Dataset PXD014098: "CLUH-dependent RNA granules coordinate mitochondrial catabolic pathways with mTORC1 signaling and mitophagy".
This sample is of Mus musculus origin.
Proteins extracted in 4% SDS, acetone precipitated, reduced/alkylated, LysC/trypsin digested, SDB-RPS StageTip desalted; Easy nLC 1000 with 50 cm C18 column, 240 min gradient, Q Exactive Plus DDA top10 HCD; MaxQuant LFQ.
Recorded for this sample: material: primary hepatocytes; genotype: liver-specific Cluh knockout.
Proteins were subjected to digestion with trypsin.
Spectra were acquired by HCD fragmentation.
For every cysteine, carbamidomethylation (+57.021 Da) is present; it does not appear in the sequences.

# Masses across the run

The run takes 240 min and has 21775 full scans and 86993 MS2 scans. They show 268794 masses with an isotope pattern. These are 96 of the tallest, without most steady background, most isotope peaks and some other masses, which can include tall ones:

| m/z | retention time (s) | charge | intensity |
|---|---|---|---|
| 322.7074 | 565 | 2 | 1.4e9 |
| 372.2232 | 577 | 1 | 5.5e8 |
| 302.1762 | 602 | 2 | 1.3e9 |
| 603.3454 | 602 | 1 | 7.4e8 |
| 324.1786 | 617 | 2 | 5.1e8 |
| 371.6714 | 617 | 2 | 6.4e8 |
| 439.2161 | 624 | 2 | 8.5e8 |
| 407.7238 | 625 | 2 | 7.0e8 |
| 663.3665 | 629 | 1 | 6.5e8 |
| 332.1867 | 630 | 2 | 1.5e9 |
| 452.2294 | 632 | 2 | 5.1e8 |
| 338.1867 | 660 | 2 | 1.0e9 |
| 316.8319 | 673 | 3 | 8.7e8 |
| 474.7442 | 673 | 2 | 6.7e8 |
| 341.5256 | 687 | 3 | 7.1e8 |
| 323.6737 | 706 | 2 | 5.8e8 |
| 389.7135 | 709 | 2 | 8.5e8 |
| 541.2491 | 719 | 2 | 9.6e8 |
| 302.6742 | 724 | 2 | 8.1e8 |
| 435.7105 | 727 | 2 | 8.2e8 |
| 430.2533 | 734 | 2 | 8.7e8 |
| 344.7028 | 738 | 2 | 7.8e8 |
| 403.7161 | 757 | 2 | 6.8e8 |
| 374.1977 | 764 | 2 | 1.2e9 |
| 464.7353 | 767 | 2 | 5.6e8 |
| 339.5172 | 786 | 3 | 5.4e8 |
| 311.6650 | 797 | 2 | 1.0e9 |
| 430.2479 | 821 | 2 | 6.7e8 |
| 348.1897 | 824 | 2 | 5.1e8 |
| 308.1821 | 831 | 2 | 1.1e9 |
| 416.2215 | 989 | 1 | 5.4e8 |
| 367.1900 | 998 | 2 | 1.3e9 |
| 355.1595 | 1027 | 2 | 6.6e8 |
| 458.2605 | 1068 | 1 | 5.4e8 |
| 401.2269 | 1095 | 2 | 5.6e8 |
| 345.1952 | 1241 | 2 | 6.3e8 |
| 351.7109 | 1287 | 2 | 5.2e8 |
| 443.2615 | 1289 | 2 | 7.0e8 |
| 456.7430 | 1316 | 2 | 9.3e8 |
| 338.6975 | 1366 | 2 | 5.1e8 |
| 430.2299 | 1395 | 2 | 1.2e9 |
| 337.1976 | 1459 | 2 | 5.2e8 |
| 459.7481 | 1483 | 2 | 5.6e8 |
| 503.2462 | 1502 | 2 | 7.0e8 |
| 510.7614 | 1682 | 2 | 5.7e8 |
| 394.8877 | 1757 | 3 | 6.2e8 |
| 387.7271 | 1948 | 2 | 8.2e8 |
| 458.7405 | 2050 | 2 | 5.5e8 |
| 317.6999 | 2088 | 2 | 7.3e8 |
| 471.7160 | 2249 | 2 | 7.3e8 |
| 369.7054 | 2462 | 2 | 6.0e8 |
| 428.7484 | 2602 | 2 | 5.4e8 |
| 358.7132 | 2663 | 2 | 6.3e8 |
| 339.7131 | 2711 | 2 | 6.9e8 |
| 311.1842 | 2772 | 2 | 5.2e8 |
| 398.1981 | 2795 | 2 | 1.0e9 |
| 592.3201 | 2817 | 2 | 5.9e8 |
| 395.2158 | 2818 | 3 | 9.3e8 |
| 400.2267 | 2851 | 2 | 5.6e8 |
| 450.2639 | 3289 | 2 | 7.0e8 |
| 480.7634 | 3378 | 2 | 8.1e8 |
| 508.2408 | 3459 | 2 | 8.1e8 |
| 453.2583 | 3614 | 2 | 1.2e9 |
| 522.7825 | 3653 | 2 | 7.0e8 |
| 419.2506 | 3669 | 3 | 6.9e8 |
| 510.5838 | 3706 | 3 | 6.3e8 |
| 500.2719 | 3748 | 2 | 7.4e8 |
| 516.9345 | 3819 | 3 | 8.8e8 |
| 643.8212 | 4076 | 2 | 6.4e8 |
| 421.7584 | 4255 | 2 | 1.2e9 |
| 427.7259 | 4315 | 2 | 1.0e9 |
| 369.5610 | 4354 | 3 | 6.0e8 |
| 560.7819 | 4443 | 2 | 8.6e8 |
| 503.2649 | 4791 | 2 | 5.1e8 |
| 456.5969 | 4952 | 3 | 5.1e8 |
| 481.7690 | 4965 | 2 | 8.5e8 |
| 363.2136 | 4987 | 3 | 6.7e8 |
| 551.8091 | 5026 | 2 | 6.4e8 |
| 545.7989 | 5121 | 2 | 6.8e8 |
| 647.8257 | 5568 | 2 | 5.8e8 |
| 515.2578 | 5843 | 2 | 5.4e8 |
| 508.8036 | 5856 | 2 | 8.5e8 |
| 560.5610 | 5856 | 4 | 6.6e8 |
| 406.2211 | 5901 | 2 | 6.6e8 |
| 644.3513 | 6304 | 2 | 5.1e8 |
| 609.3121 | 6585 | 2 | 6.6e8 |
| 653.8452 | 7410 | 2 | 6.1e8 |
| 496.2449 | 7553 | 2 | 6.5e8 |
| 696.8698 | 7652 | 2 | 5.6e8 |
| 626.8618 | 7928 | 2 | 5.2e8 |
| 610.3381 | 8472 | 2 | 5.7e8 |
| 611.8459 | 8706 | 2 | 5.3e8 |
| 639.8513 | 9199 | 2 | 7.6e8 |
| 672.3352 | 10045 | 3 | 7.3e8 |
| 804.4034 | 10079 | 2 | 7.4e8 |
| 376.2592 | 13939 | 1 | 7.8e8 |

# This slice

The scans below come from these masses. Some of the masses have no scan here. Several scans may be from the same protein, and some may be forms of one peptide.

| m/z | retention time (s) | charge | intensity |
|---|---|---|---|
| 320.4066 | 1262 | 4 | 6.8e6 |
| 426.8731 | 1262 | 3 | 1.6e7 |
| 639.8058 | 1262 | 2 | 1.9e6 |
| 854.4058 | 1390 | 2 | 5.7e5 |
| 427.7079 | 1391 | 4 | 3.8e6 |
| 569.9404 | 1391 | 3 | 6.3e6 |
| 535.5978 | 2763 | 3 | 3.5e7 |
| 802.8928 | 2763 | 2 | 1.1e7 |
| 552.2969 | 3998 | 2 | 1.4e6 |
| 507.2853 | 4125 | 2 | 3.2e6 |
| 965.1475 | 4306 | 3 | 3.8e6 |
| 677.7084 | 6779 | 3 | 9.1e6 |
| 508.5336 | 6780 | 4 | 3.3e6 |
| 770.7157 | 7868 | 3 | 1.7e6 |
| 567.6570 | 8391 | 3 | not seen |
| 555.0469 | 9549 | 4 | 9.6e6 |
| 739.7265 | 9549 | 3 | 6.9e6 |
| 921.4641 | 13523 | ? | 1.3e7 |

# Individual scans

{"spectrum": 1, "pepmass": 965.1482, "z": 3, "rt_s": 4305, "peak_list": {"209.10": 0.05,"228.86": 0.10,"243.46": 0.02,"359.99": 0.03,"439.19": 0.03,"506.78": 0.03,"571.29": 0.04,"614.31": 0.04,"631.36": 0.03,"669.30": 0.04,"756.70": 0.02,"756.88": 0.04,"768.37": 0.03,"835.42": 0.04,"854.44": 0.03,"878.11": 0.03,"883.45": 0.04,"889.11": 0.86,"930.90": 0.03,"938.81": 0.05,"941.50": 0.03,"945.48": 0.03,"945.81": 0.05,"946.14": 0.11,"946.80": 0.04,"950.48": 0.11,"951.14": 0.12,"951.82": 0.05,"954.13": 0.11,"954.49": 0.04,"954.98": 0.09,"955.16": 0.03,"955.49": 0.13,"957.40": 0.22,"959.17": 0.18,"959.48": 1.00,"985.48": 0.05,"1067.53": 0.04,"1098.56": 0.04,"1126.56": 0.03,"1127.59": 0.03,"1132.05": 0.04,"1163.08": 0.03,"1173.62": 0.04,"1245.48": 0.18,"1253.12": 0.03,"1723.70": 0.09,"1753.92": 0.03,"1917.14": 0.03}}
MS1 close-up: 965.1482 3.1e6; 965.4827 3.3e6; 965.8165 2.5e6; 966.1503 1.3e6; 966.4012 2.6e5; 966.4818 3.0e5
First choice: LDNARQSAERNSNLVGAAHEELQQSR (prob. 0.60)
Fragment matches: [(959.48, "parent-17^3"), (955.49, "y17^2+i"), (954.98, "y17^2"), (985.48, "b9"), (1067.53, "b20^2"), (571.29, "b10^2"), (1132.05, "b21^2"), (1098.56, "y20^2"), (854.44, "b16-18^2"), (631.36, "y5"), (768.37, "b7-17")]

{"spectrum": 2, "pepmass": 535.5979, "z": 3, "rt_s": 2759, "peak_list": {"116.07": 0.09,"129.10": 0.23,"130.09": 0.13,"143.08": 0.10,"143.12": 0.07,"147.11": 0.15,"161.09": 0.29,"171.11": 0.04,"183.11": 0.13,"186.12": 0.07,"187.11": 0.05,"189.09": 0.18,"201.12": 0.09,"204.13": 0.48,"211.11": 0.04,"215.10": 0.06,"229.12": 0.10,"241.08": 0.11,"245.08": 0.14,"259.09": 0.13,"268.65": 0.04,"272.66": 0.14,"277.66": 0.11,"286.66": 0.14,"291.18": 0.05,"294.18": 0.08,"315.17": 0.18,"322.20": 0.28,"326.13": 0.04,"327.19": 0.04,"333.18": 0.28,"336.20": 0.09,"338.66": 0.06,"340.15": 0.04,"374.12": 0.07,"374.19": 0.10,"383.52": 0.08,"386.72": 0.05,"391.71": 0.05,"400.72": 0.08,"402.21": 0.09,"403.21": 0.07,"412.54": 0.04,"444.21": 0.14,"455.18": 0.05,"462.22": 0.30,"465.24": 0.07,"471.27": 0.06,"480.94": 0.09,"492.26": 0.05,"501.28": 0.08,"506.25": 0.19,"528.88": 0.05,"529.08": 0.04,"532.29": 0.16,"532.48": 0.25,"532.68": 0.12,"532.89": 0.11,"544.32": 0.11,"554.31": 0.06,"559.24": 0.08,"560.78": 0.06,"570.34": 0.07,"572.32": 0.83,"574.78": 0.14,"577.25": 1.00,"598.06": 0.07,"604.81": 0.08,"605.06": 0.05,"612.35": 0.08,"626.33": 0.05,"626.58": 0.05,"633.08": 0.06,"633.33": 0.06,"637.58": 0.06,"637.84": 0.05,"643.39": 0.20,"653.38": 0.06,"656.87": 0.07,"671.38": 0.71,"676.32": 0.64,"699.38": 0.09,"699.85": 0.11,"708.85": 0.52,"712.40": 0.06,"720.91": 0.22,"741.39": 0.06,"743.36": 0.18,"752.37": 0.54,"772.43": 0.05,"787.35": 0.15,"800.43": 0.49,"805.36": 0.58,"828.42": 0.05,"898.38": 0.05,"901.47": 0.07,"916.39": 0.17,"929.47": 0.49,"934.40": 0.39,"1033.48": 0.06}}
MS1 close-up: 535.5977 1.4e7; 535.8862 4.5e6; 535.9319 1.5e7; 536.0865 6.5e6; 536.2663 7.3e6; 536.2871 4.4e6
First choice: TSGRVAVEEVDEEGK (prob. 0.99)
Fragment matches: [(577.25, "y5"), (572.32, "b6"), (671.38, "b7"), (676.32, "y6"), (805.36, "y7"), (752.37, "y14^2"), (708.85, "y13^2"), (929.47, "b9"), (800.43, "b8"), (204.13, "y2"), (934.40, "y8"), (462.22, "y4"), (161.09, "a2"), (333.18, "y3"), (129.10, "y1-18"), (643.39, "a7"), (189.09, "b2"), (743.36, "y14-18^2"), (315.17, "y3-18"), (916.39, "y8-18"), (147.11, "y1"), (787.35, "y7-18"), (444.21, "y4-18"), (286.66, "b6^2"), (245.08, "int. DE"), (259.09, "int. EE"), (130.09, "y1-17"), (277.66, "b6-18^2"), (241.08, "int. EE-18"), (544.32, "a6"), (699.85, "y13-18^2"), (229.12, "int. VE"), (201.12, "int. VE-28"), (402.21, "b4"), (336.20, "b7^2"), (559.24, "y5-18"), (501.28, "b5"), (400.72, "b8^2"), (186.12, "y2-18"), (374.12, "int. DEE"), (901.47, "a9"), (143.12, "int. VA-28"), (465.24, "b9^2"), (338.66, "y6^2"), (215.10, "int. VD"), (1033.48, "y9"), (653.38, "b7-18"), (554.31, "b6-18"), (391.71, "b8-18^2"), (187.11, "y2-17"), (772.43, "a8"), (211.11, "int. VE-18"), (171.11, "int. VA"), (327.19, "b7-18^2")]

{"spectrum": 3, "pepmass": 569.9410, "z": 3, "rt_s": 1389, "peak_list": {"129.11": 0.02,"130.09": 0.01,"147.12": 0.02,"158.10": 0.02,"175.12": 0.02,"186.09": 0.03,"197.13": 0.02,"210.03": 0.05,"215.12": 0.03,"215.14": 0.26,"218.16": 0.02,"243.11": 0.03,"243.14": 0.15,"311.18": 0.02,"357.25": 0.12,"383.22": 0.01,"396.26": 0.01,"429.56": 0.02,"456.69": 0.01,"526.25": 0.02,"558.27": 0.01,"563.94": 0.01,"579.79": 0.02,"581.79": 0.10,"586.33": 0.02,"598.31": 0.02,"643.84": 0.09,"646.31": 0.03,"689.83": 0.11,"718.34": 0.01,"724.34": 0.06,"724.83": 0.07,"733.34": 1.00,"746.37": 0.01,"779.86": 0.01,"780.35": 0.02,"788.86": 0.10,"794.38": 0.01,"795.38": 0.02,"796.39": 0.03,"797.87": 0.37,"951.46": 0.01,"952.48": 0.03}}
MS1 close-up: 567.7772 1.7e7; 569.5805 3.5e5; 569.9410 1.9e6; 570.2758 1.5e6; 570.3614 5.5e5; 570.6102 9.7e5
First choice: LESSESRSSFSQHAR (prob. 0.99)
Fragment matches: [(733.34, "y13^2"), (797.87, "y14^2"), (689.83, "y12^2"), (581.79, "y10^2"), (788.86, "y14-18^2"), (724.83, "y13-17^2"), (724.34, "y13-18^2"), (646.31, "y11^2"), (598.31, "y5"), (563.94, "parent-18^3"), (383.22, "y3")]

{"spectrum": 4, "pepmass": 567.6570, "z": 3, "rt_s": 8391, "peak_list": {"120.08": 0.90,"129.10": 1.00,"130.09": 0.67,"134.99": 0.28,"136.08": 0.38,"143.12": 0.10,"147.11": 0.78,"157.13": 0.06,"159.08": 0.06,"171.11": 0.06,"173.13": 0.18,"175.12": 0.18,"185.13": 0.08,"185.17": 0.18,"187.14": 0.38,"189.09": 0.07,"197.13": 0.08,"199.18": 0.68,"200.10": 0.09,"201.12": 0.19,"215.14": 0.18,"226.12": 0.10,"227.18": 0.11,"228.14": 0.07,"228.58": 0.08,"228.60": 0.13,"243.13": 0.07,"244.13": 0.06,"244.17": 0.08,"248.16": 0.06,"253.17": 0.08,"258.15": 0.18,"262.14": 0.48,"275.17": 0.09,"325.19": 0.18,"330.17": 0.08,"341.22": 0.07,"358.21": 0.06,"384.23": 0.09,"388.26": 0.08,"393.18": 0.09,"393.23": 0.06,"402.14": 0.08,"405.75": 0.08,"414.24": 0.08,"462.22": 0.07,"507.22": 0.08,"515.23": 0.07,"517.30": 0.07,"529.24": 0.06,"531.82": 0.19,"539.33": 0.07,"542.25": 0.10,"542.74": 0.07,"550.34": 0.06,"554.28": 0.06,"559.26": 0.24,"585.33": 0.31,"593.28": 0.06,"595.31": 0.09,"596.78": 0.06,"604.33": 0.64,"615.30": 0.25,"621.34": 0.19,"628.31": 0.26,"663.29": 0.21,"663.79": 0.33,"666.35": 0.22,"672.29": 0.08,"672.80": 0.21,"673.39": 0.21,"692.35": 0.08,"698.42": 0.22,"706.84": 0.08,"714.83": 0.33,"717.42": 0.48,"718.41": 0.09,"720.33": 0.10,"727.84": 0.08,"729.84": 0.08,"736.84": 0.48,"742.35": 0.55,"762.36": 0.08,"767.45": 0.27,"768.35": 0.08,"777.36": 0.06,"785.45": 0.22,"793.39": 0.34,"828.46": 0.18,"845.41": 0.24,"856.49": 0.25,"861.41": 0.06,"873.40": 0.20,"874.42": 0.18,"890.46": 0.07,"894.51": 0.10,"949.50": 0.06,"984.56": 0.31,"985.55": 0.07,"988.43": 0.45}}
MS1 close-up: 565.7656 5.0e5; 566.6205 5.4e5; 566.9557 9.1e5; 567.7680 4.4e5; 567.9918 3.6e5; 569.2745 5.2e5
First choice: IRIDSLSAQLSQ(+0.98)LQK (prob. 0.98)
Fragment matches: [(129.10, "y1-18"), (147.11, "y1"), (130.09, "y1-17"), (604.33, "y5"), (717.42, "y6"), (984.56, "b9"), (585.33, "b5"), (767.45, "b7-18"), (856.49, "b8"), (785.45, "b7"), (698.42, "b6"), (828.46, "y7-17"), (258.15, "y2-17"), (275.17, "y2"), (384.23, "b7-18^2"), (330.17, "int. LSQ(+0.98)"), (414.24, "y7-18^2"), (388.26, "y3"), (253.17, "b2-17"), (985.55, "y9-18"), (517.30, "y4"), (393.23, "b7^2")]

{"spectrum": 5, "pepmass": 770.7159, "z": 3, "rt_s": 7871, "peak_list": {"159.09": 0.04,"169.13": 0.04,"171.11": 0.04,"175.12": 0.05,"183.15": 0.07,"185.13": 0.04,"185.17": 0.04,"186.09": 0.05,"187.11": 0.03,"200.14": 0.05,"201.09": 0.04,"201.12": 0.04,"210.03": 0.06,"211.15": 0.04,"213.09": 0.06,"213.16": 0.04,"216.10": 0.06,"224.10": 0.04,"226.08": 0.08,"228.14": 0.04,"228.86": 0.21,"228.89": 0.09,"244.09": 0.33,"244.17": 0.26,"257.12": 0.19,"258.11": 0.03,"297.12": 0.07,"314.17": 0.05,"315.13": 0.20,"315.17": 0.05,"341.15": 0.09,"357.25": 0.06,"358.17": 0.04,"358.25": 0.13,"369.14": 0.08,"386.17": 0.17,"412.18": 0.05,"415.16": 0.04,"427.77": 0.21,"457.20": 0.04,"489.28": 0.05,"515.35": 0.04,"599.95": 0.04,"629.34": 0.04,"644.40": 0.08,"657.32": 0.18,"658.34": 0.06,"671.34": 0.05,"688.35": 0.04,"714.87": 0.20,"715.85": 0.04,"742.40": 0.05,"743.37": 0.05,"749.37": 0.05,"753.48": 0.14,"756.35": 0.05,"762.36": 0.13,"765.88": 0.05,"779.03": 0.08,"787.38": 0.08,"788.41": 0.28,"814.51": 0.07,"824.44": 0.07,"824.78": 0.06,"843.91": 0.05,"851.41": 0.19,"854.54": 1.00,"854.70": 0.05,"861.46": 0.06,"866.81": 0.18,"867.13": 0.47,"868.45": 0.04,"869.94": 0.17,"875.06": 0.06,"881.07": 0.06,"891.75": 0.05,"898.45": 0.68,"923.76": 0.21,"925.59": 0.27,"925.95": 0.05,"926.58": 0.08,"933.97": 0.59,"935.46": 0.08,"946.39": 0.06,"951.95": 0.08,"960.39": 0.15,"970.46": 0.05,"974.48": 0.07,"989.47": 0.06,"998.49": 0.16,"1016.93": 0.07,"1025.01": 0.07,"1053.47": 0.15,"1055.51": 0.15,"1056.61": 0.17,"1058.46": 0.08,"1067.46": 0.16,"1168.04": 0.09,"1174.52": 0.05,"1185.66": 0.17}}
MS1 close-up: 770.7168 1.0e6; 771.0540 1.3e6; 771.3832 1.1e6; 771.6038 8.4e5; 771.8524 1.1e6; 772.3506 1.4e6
First choice: no reliable match

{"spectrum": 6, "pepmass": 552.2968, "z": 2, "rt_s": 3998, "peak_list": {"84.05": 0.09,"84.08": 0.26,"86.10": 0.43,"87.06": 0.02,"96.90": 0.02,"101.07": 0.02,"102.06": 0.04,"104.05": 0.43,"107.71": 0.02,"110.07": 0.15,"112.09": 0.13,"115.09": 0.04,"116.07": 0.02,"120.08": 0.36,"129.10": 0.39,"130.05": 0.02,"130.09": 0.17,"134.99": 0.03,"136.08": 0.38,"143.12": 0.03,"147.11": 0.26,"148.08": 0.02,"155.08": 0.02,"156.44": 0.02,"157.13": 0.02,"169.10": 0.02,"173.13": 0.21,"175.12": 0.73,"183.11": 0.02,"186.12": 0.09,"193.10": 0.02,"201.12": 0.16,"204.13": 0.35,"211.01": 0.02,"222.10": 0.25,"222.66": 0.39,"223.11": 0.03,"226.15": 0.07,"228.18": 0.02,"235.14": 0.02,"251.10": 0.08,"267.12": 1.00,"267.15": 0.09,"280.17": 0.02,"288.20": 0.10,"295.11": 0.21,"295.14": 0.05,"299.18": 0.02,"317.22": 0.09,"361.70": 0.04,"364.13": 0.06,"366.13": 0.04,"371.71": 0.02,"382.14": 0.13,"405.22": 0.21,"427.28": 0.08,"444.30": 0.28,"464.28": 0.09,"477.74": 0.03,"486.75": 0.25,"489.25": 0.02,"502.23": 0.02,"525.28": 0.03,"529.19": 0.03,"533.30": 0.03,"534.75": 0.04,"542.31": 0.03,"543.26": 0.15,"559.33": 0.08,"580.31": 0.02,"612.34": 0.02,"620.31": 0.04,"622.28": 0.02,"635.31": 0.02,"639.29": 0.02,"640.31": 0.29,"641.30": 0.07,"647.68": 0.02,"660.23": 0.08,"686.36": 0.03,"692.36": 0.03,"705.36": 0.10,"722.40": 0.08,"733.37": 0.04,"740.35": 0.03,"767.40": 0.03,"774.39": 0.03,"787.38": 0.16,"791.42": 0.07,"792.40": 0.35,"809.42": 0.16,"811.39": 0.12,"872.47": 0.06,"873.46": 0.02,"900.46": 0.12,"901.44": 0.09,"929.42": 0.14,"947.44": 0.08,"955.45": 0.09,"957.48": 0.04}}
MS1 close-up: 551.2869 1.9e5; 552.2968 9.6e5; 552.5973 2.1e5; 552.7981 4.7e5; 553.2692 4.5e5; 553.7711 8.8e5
First choice: RAAPEDFLGK (prob. 0.99)
Fragment matches: [(86.10, "imm(L/I)"), (129.10, "y1-18"), (120.08, "imm(F)"), (204.13, "y2"), (640.31, "b6"), (84.08, "imm(K-17)"), (147.11, "y1"), (130.09, "y1-17"), (787.38, "b7"), (112.09, "imm(R-17)"), (900.46, "b8"), (317.22, "y3"), (186.12, "y2-18"), (464.28, "y4"), (84.05, "imm(E-18)"), (872.47, "a8"), (957.48, "b9"), (102.06, "imm(E)"), (525.28, "b5"), (299.18, "b3")]

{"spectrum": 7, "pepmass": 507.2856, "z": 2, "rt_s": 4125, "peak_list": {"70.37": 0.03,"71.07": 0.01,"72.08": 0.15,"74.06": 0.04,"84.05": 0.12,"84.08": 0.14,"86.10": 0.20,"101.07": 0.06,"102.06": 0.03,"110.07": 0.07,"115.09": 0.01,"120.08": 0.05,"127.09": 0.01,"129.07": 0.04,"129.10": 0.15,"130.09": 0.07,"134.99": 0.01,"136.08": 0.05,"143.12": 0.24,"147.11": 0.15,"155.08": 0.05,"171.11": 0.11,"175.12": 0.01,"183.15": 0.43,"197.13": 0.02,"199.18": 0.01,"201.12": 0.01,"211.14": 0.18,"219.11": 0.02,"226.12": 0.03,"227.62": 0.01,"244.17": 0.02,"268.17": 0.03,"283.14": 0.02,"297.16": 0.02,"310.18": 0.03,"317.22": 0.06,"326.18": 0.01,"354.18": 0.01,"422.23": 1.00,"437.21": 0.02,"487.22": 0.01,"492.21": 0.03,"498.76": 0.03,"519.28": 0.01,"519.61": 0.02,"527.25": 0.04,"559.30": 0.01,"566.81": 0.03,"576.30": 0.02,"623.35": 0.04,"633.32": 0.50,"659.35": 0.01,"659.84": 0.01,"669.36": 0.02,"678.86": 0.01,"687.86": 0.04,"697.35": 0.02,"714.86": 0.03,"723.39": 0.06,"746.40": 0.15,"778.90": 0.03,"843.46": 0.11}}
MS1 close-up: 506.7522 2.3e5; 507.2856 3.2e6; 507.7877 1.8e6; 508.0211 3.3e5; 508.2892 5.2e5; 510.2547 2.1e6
First choice: AVPLGGSDGLK (prob. 0.99)
Fragment matches: [(422.23, "y9^2"), (633.32, "y7"), (183.15, "int. PL-28"), (143.12, "a2"), (86.10, "imm(L/I)"), (211.14, "int. PL"), (129.10, "y1-18"), (746.40, "y8"), (147.11, "y1"), (72.08, "imm(V)"), (84.08, "imm(K-17)"), (843.46, "y9"), (171.11, "b2"), (130.09, "y1-17"), (317.22, "y3"), (527.25, "int. PLGGSD"), (268.17, "b3"), (197.13, "int. VP"), (576.30, "y6"), (669.36, "a8"), (697.35, "b8"), (519.28, "y5")]

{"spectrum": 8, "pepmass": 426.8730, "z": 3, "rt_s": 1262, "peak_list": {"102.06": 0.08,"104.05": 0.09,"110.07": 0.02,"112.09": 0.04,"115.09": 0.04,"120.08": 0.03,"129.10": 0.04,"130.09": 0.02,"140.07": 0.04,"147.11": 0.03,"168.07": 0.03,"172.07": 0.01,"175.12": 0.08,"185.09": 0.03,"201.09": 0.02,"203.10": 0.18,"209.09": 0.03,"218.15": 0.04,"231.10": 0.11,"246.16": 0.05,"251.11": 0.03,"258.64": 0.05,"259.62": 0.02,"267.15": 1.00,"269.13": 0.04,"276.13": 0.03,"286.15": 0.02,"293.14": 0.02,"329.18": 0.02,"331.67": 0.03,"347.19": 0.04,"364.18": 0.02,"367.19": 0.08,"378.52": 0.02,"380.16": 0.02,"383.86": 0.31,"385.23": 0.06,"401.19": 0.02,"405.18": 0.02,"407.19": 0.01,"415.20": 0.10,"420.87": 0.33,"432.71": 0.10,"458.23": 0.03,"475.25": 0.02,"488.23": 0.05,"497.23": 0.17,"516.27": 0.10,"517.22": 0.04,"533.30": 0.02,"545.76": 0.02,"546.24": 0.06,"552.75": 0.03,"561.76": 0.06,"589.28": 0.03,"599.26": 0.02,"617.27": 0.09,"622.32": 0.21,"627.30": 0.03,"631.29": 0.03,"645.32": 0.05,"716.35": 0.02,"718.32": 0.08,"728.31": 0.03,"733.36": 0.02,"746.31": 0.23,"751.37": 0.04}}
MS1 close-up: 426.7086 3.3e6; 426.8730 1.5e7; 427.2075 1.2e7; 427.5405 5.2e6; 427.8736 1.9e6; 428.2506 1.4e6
First choice: EREMAEMRAR (prob. 0.99)
Fragment matches: [(267.15, "y4^2"), (420.87, "parent-18^3"), (383.86, "y9^3"), (746.31, "b6"), (497.23, "y8^2"), (432.71, "y7^2"), (415.20, "b3"), (516.27, "y4-17"), (617.27, "b5"), (104.05, "imm(M)"), (367.19, "y6^2"), (102.06, "a1"), (175.12, "y1"), (718.32, "a6"), (546.24, "b4"), (385.23, "y3-17"), (645.32, "y5-17"), (246.16, "y2"), (488.23, "y8-18^2"), (258.64, "y4-17^2"), (269.13, "b2-17"), (517.22, "b8^2"), (112.09, "imm(R-17)"), (728.31, "b6-18"), (331.67, "y5^2"), (552.75, "b9^2"), (589.28, "a5"), (286.15, "b2"), (599.26, "b5-18"), (716.35, "y6-17"), (201.09, "int. AE"), (533.30, "y4")]

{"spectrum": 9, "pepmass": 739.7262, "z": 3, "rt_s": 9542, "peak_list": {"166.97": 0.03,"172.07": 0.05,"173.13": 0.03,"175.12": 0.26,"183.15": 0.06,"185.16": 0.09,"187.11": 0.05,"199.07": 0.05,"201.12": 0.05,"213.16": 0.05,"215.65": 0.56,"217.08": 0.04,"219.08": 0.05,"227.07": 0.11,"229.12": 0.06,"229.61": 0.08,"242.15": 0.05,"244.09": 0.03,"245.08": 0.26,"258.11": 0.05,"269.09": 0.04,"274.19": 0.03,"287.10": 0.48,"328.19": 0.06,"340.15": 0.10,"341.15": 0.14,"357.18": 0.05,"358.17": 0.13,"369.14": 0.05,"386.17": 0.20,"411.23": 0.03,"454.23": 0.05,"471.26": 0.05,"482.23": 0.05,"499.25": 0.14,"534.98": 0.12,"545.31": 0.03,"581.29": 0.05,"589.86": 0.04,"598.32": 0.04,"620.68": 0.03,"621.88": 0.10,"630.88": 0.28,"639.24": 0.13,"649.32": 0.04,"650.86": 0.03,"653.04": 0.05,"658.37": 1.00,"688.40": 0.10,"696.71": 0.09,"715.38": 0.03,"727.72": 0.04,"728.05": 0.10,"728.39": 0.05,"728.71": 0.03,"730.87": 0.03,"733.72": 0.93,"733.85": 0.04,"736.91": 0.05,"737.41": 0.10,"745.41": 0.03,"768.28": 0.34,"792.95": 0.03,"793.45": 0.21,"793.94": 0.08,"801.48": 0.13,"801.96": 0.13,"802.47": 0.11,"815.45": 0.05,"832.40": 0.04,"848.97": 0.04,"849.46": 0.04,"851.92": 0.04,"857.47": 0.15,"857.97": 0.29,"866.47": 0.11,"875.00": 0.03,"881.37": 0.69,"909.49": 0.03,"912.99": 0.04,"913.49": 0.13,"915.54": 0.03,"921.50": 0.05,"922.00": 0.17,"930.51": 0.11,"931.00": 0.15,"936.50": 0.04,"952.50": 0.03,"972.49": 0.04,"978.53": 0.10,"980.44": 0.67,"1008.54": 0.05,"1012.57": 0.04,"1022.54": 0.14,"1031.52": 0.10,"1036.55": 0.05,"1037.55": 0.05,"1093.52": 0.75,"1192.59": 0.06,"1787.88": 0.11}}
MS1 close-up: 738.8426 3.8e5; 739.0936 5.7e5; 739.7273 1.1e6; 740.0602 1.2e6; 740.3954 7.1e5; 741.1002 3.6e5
First choice: EDLQELNDRLAVYIDRVR (prob. 0.99)
Fragment matches: [(658.37, "y16^3"), (733.72, "parent-18^3"), (215.65, "y3^2"), (857.97, "y14-17^2"), (630.88, "y10^2"), (175.12, "y1"), (245.08, "b2"), (793.45, "y13-17^2"), (922.00, "y15-17^2"), (857.47, "y14-18^2"), (801.96, "y13^2"), (866.47, "y14^2"), (1787.88, "b15"), (930.51, "y15^2"), (227.07, "b2-18"), (978.53, "y16-17^2"), (621.88, "y10-18^2"), (688.40, "y11^2"), (340.15, "b3-18"), (696.71, "y17^3"), (357.18, "int. DLQ"), (921.50, "y15-18^2"), (736.91, "y12-17^2"), (972.49, "b16^2"), (217.08, "a2"), (649.32, "b11^2"), (792.95, "y13-18^2"), (745.41, "y12^2"), (411.23, "y6^2"), (620.68, "y15^3"), (274.19, "y2"), (545.31, "y4")]

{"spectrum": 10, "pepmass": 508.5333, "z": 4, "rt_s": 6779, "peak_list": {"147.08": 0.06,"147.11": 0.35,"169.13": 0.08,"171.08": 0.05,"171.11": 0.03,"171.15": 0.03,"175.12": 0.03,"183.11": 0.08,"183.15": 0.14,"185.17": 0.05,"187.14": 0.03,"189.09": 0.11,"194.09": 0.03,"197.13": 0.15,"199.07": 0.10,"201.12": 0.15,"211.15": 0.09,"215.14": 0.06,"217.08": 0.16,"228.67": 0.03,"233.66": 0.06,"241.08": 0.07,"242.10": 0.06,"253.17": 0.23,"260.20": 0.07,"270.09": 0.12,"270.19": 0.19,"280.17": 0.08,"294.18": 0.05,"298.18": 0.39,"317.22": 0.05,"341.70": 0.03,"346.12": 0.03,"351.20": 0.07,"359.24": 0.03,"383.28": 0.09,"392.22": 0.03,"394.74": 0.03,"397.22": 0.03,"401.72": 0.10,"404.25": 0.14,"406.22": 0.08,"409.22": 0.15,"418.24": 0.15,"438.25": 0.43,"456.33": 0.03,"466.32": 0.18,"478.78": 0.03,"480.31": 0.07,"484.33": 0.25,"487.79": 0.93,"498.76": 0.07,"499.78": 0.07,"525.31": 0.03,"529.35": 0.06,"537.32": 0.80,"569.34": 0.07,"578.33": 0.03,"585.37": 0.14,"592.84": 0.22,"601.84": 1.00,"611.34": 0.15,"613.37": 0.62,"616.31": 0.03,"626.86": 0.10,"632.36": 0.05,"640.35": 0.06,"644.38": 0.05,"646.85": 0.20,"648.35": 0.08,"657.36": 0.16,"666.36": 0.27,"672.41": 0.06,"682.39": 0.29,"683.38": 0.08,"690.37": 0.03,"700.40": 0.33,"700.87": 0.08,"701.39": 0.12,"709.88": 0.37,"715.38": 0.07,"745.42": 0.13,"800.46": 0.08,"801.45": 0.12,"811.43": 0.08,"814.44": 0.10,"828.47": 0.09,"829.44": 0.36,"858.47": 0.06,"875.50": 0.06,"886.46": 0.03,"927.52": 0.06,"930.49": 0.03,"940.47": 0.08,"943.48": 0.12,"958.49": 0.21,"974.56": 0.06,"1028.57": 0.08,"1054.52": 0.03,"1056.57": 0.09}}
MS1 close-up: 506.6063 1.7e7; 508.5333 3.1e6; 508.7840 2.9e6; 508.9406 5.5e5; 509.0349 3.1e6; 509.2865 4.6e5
First choice: LRITESEEVVSREVSGIK (prob. 0.99)
Fragment matches: [(601.84, "y11^2"), (487.79, "y9^2"), (537.32, "y10^2"), (613.37, "b5"), (438.25, "y8^2"), (709.88, "y13^2"), (829.44, "b7"), (147.11, "y1"), (700.40, "b6"), (682.39, "b6-18"), (666.36, "y12^2"), (484.33, "b4"), (253.17, "b2-17"), (592.84, "y11-18^2"), (958.49, "b8"), (270.19, "b2"), (466.32, "b4-18"), (217.08, "int. ES"), (657.36, "y12-18^2"), (197.13, "int. IT-18"), (404.25, "y4"), (585.37, "a5"), (801.45, "a7"), (189.09, "int. ES-28"), (199.07, "int. ES-18"), (814.44, "b14^2"), (383.28, "b3"), (683.38, "b6-17"), (811.43, "b7-18"), (940.47, "b8-18"), (406.22, "b7-18^2"), (700.87, "y13-18^2"), (260.20, "y2"), (215.14, "int. IT"), (672.41, "a6"), (233.66, "b4-18^2"), (875.50, "y8"), (858.47, "y8-17"), (974.56, "y9"), (317.22, "y3"), (632.36, "y6"), (346.12, "int. ESE"), (394.74, "y7^2"), (171.11, "int. GI"), (341.70, "b6-18^2"), (478.78, "y9-18^2"), (187.14, "int. IT-28"), (930.49, "a8"), (886.46, "b16^2")]

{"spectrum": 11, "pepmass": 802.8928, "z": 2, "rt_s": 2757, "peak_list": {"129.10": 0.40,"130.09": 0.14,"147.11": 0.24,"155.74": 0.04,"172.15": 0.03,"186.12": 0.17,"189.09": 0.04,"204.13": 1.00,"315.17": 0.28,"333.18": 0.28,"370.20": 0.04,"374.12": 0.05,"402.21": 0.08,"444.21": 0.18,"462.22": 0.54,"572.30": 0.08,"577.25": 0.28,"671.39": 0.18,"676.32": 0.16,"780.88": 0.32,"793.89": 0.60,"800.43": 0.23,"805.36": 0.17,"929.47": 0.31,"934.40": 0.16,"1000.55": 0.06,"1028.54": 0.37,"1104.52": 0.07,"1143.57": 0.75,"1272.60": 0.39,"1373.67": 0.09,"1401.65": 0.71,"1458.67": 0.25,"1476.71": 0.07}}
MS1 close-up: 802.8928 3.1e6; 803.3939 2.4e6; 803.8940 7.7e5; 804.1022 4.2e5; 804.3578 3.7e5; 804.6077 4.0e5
The same neutral mass as scan 2, in a different charge state and at about the same time. Shared peaks include scan 2's y1, y2, y3, y4, y5, y6, y7 and y8.
First choice: TSGRVAVEEVDEEGK (prob. 0.99)
Fragment matches: [(204.13, "y2"), (1143.57, "b11"), (1401.65, "b13"), (793.89, "parent-18^2"), (462.22, "y4"), (129.10, "y1-18"), (1272.60, "b12"), (1028.54, "b10"), (929.47, "b9"), (577.25, "y5"), (333.18, "y3"), (315.17, "y3-18"), (1458.67, "b14"), (147.11, "y1"), (800.43, "b8"), (671.39, "b7"), (444.21, "y4-18"), (186.12, "y2-18"), (805.36, "y7"), (676.32, "y6"), (934.40, "y8"), (130.09, "y1-17"), (402.21, "b4"), (1104.52, "y10"), (374.12, "int. DEE"), (189.09, "b2")]

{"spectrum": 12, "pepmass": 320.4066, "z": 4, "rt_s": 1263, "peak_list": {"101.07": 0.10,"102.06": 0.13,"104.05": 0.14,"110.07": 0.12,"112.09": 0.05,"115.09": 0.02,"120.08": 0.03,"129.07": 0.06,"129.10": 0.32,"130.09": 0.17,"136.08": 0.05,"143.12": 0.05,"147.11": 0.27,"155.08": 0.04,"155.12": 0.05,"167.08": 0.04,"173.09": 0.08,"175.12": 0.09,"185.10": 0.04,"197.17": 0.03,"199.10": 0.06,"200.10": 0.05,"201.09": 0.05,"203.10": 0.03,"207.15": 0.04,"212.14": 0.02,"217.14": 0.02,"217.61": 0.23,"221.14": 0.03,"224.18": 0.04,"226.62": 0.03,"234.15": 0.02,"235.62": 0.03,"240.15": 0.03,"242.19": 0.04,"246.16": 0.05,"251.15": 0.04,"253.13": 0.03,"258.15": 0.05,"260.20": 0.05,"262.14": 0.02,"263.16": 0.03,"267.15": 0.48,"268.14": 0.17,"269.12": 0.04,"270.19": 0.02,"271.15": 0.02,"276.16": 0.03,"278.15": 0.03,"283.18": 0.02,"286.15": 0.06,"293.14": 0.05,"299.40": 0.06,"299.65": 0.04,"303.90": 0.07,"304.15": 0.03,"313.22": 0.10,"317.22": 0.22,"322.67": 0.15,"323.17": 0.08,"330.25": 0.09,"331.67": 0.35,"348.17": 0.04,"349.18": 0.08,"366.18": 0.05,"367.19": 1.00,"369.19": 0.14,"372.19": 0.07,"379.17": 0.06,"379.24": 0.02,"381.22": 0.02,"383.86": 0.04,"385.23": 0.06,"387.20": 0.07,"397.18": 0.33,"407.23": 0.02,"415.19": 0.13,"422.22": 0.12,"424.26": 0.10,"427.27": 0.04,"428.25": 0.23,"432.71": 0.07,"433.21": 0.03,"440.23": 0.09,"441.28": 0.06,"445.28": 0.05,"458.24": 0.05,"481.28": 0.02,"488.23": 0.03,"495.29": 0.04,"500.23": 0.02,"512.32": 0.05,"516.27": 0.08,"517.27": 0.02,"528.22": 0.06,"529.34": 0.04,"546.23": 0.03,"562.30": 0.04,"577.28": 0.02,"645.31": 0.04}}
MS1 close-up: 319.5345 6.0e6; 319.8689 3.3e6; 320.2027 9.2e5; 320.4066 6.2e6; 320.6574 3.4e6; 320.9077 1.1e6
The same neutral mass as scan 8, at another charge and at about the same time. Recurring here: that scan's b4, y1, y2, y4^2, y5^2, y6^2, y7^2 and y9^3.
First choice: EREMAEMRAR (prob. 0.99)
Fragment matches: [(367.19, "y6^2"), (267.15, "y4^2"), (331.67, "y5^2"), (397.18, "b3-18"), (268.14, "b2-18"), (322.67, "y5-18^2"), (104.05, "imm(M)"), (415.19, "b3"), (102.06, "a1"), (175.12, "y1"), (173.09, "int. AE-28"), (516.27, "y4-17"), (432.71, "y7^2"), (387.20, "a3"), (286.15, "b2"), (385.23, "y3-17"), (199.10, "b3-18^2"), (528.22, "b4-18"), (112.09, "imm(R-17)"), (246.16, "y2"), (201.09, "int. AE"), (645.31, "y5-17"), (383.86, "y9^3"), (488.23, "y8-18^2"), (546.23, "b4")]
Probably mixed in: KIAQAQGLK (3+), giving y1 147.11, b2 242.19, y2 260.20, b3 313.22, y3 317.22, b4 441.28, y4 445.28, b5 512.32

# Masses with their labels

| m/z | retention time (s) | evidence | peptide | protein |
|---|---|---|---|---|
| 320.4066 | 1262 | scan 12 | EREMAEMRAR | Lmna |
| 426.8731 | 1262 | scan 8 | EREMAEMRAR | Lmna |
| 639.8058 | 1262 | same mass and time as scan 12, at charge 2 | EREMAEMRAR | Lmna |
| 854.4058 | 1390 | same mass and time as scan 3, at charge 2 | LESSESRSSFSQHAR | Lmna |
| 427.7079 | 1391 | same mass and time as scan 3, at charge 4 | LESSESRSSFSQHAR | Lmna |
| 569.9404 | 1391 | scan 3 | LESSESRSSFSQHAR | Lmna |
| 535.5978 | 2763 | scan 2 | TSGRVAVEEVDEEGK | Lmna |
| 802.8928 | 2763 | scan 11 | TSGRVAVEEVDEEGK | Lmna |
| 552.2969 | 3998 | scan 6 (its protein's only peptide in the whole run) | RAAPEDFLGK | Thoc1 (rests on one peptide) |
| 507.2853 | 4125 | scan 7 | AVPLGGSDGLK | Ankle2 |
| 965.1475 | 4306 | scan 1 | LDNARQSAERNSNLVGAAHEELQQSR (uncertain) | Lmna, if the peptide is right |
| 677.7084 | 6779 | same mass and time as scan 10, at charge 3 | LRITESEEVVSREVSGIK | Lmna |
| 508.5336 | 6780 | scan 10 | LRITESEEVVSREVSGIK | Lmna |
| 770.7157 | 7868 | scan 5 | no label | - |
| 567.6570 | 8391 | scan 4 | IRIDSLSAQLSQ(+0.98)LQK | Lmna |
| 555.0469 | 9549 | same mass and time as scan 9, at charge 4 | EDLQELNDRLAVYIDRVR | Lmna |
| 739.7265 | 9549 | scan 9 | EDLQELNDRLAVYIDRVR | Lmna |
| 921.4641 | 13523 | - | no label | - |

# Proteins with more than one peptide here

- Scans 2, 3, 4, 8, 9, 10, 11 and 12: 6 peptides of Prelamin-A/C (Lmna, P48678). These scans cover residues 33-50, 61-78, 297-311, 342-351 and 421-450 of its 665 residues. Scan 1 may belong here too.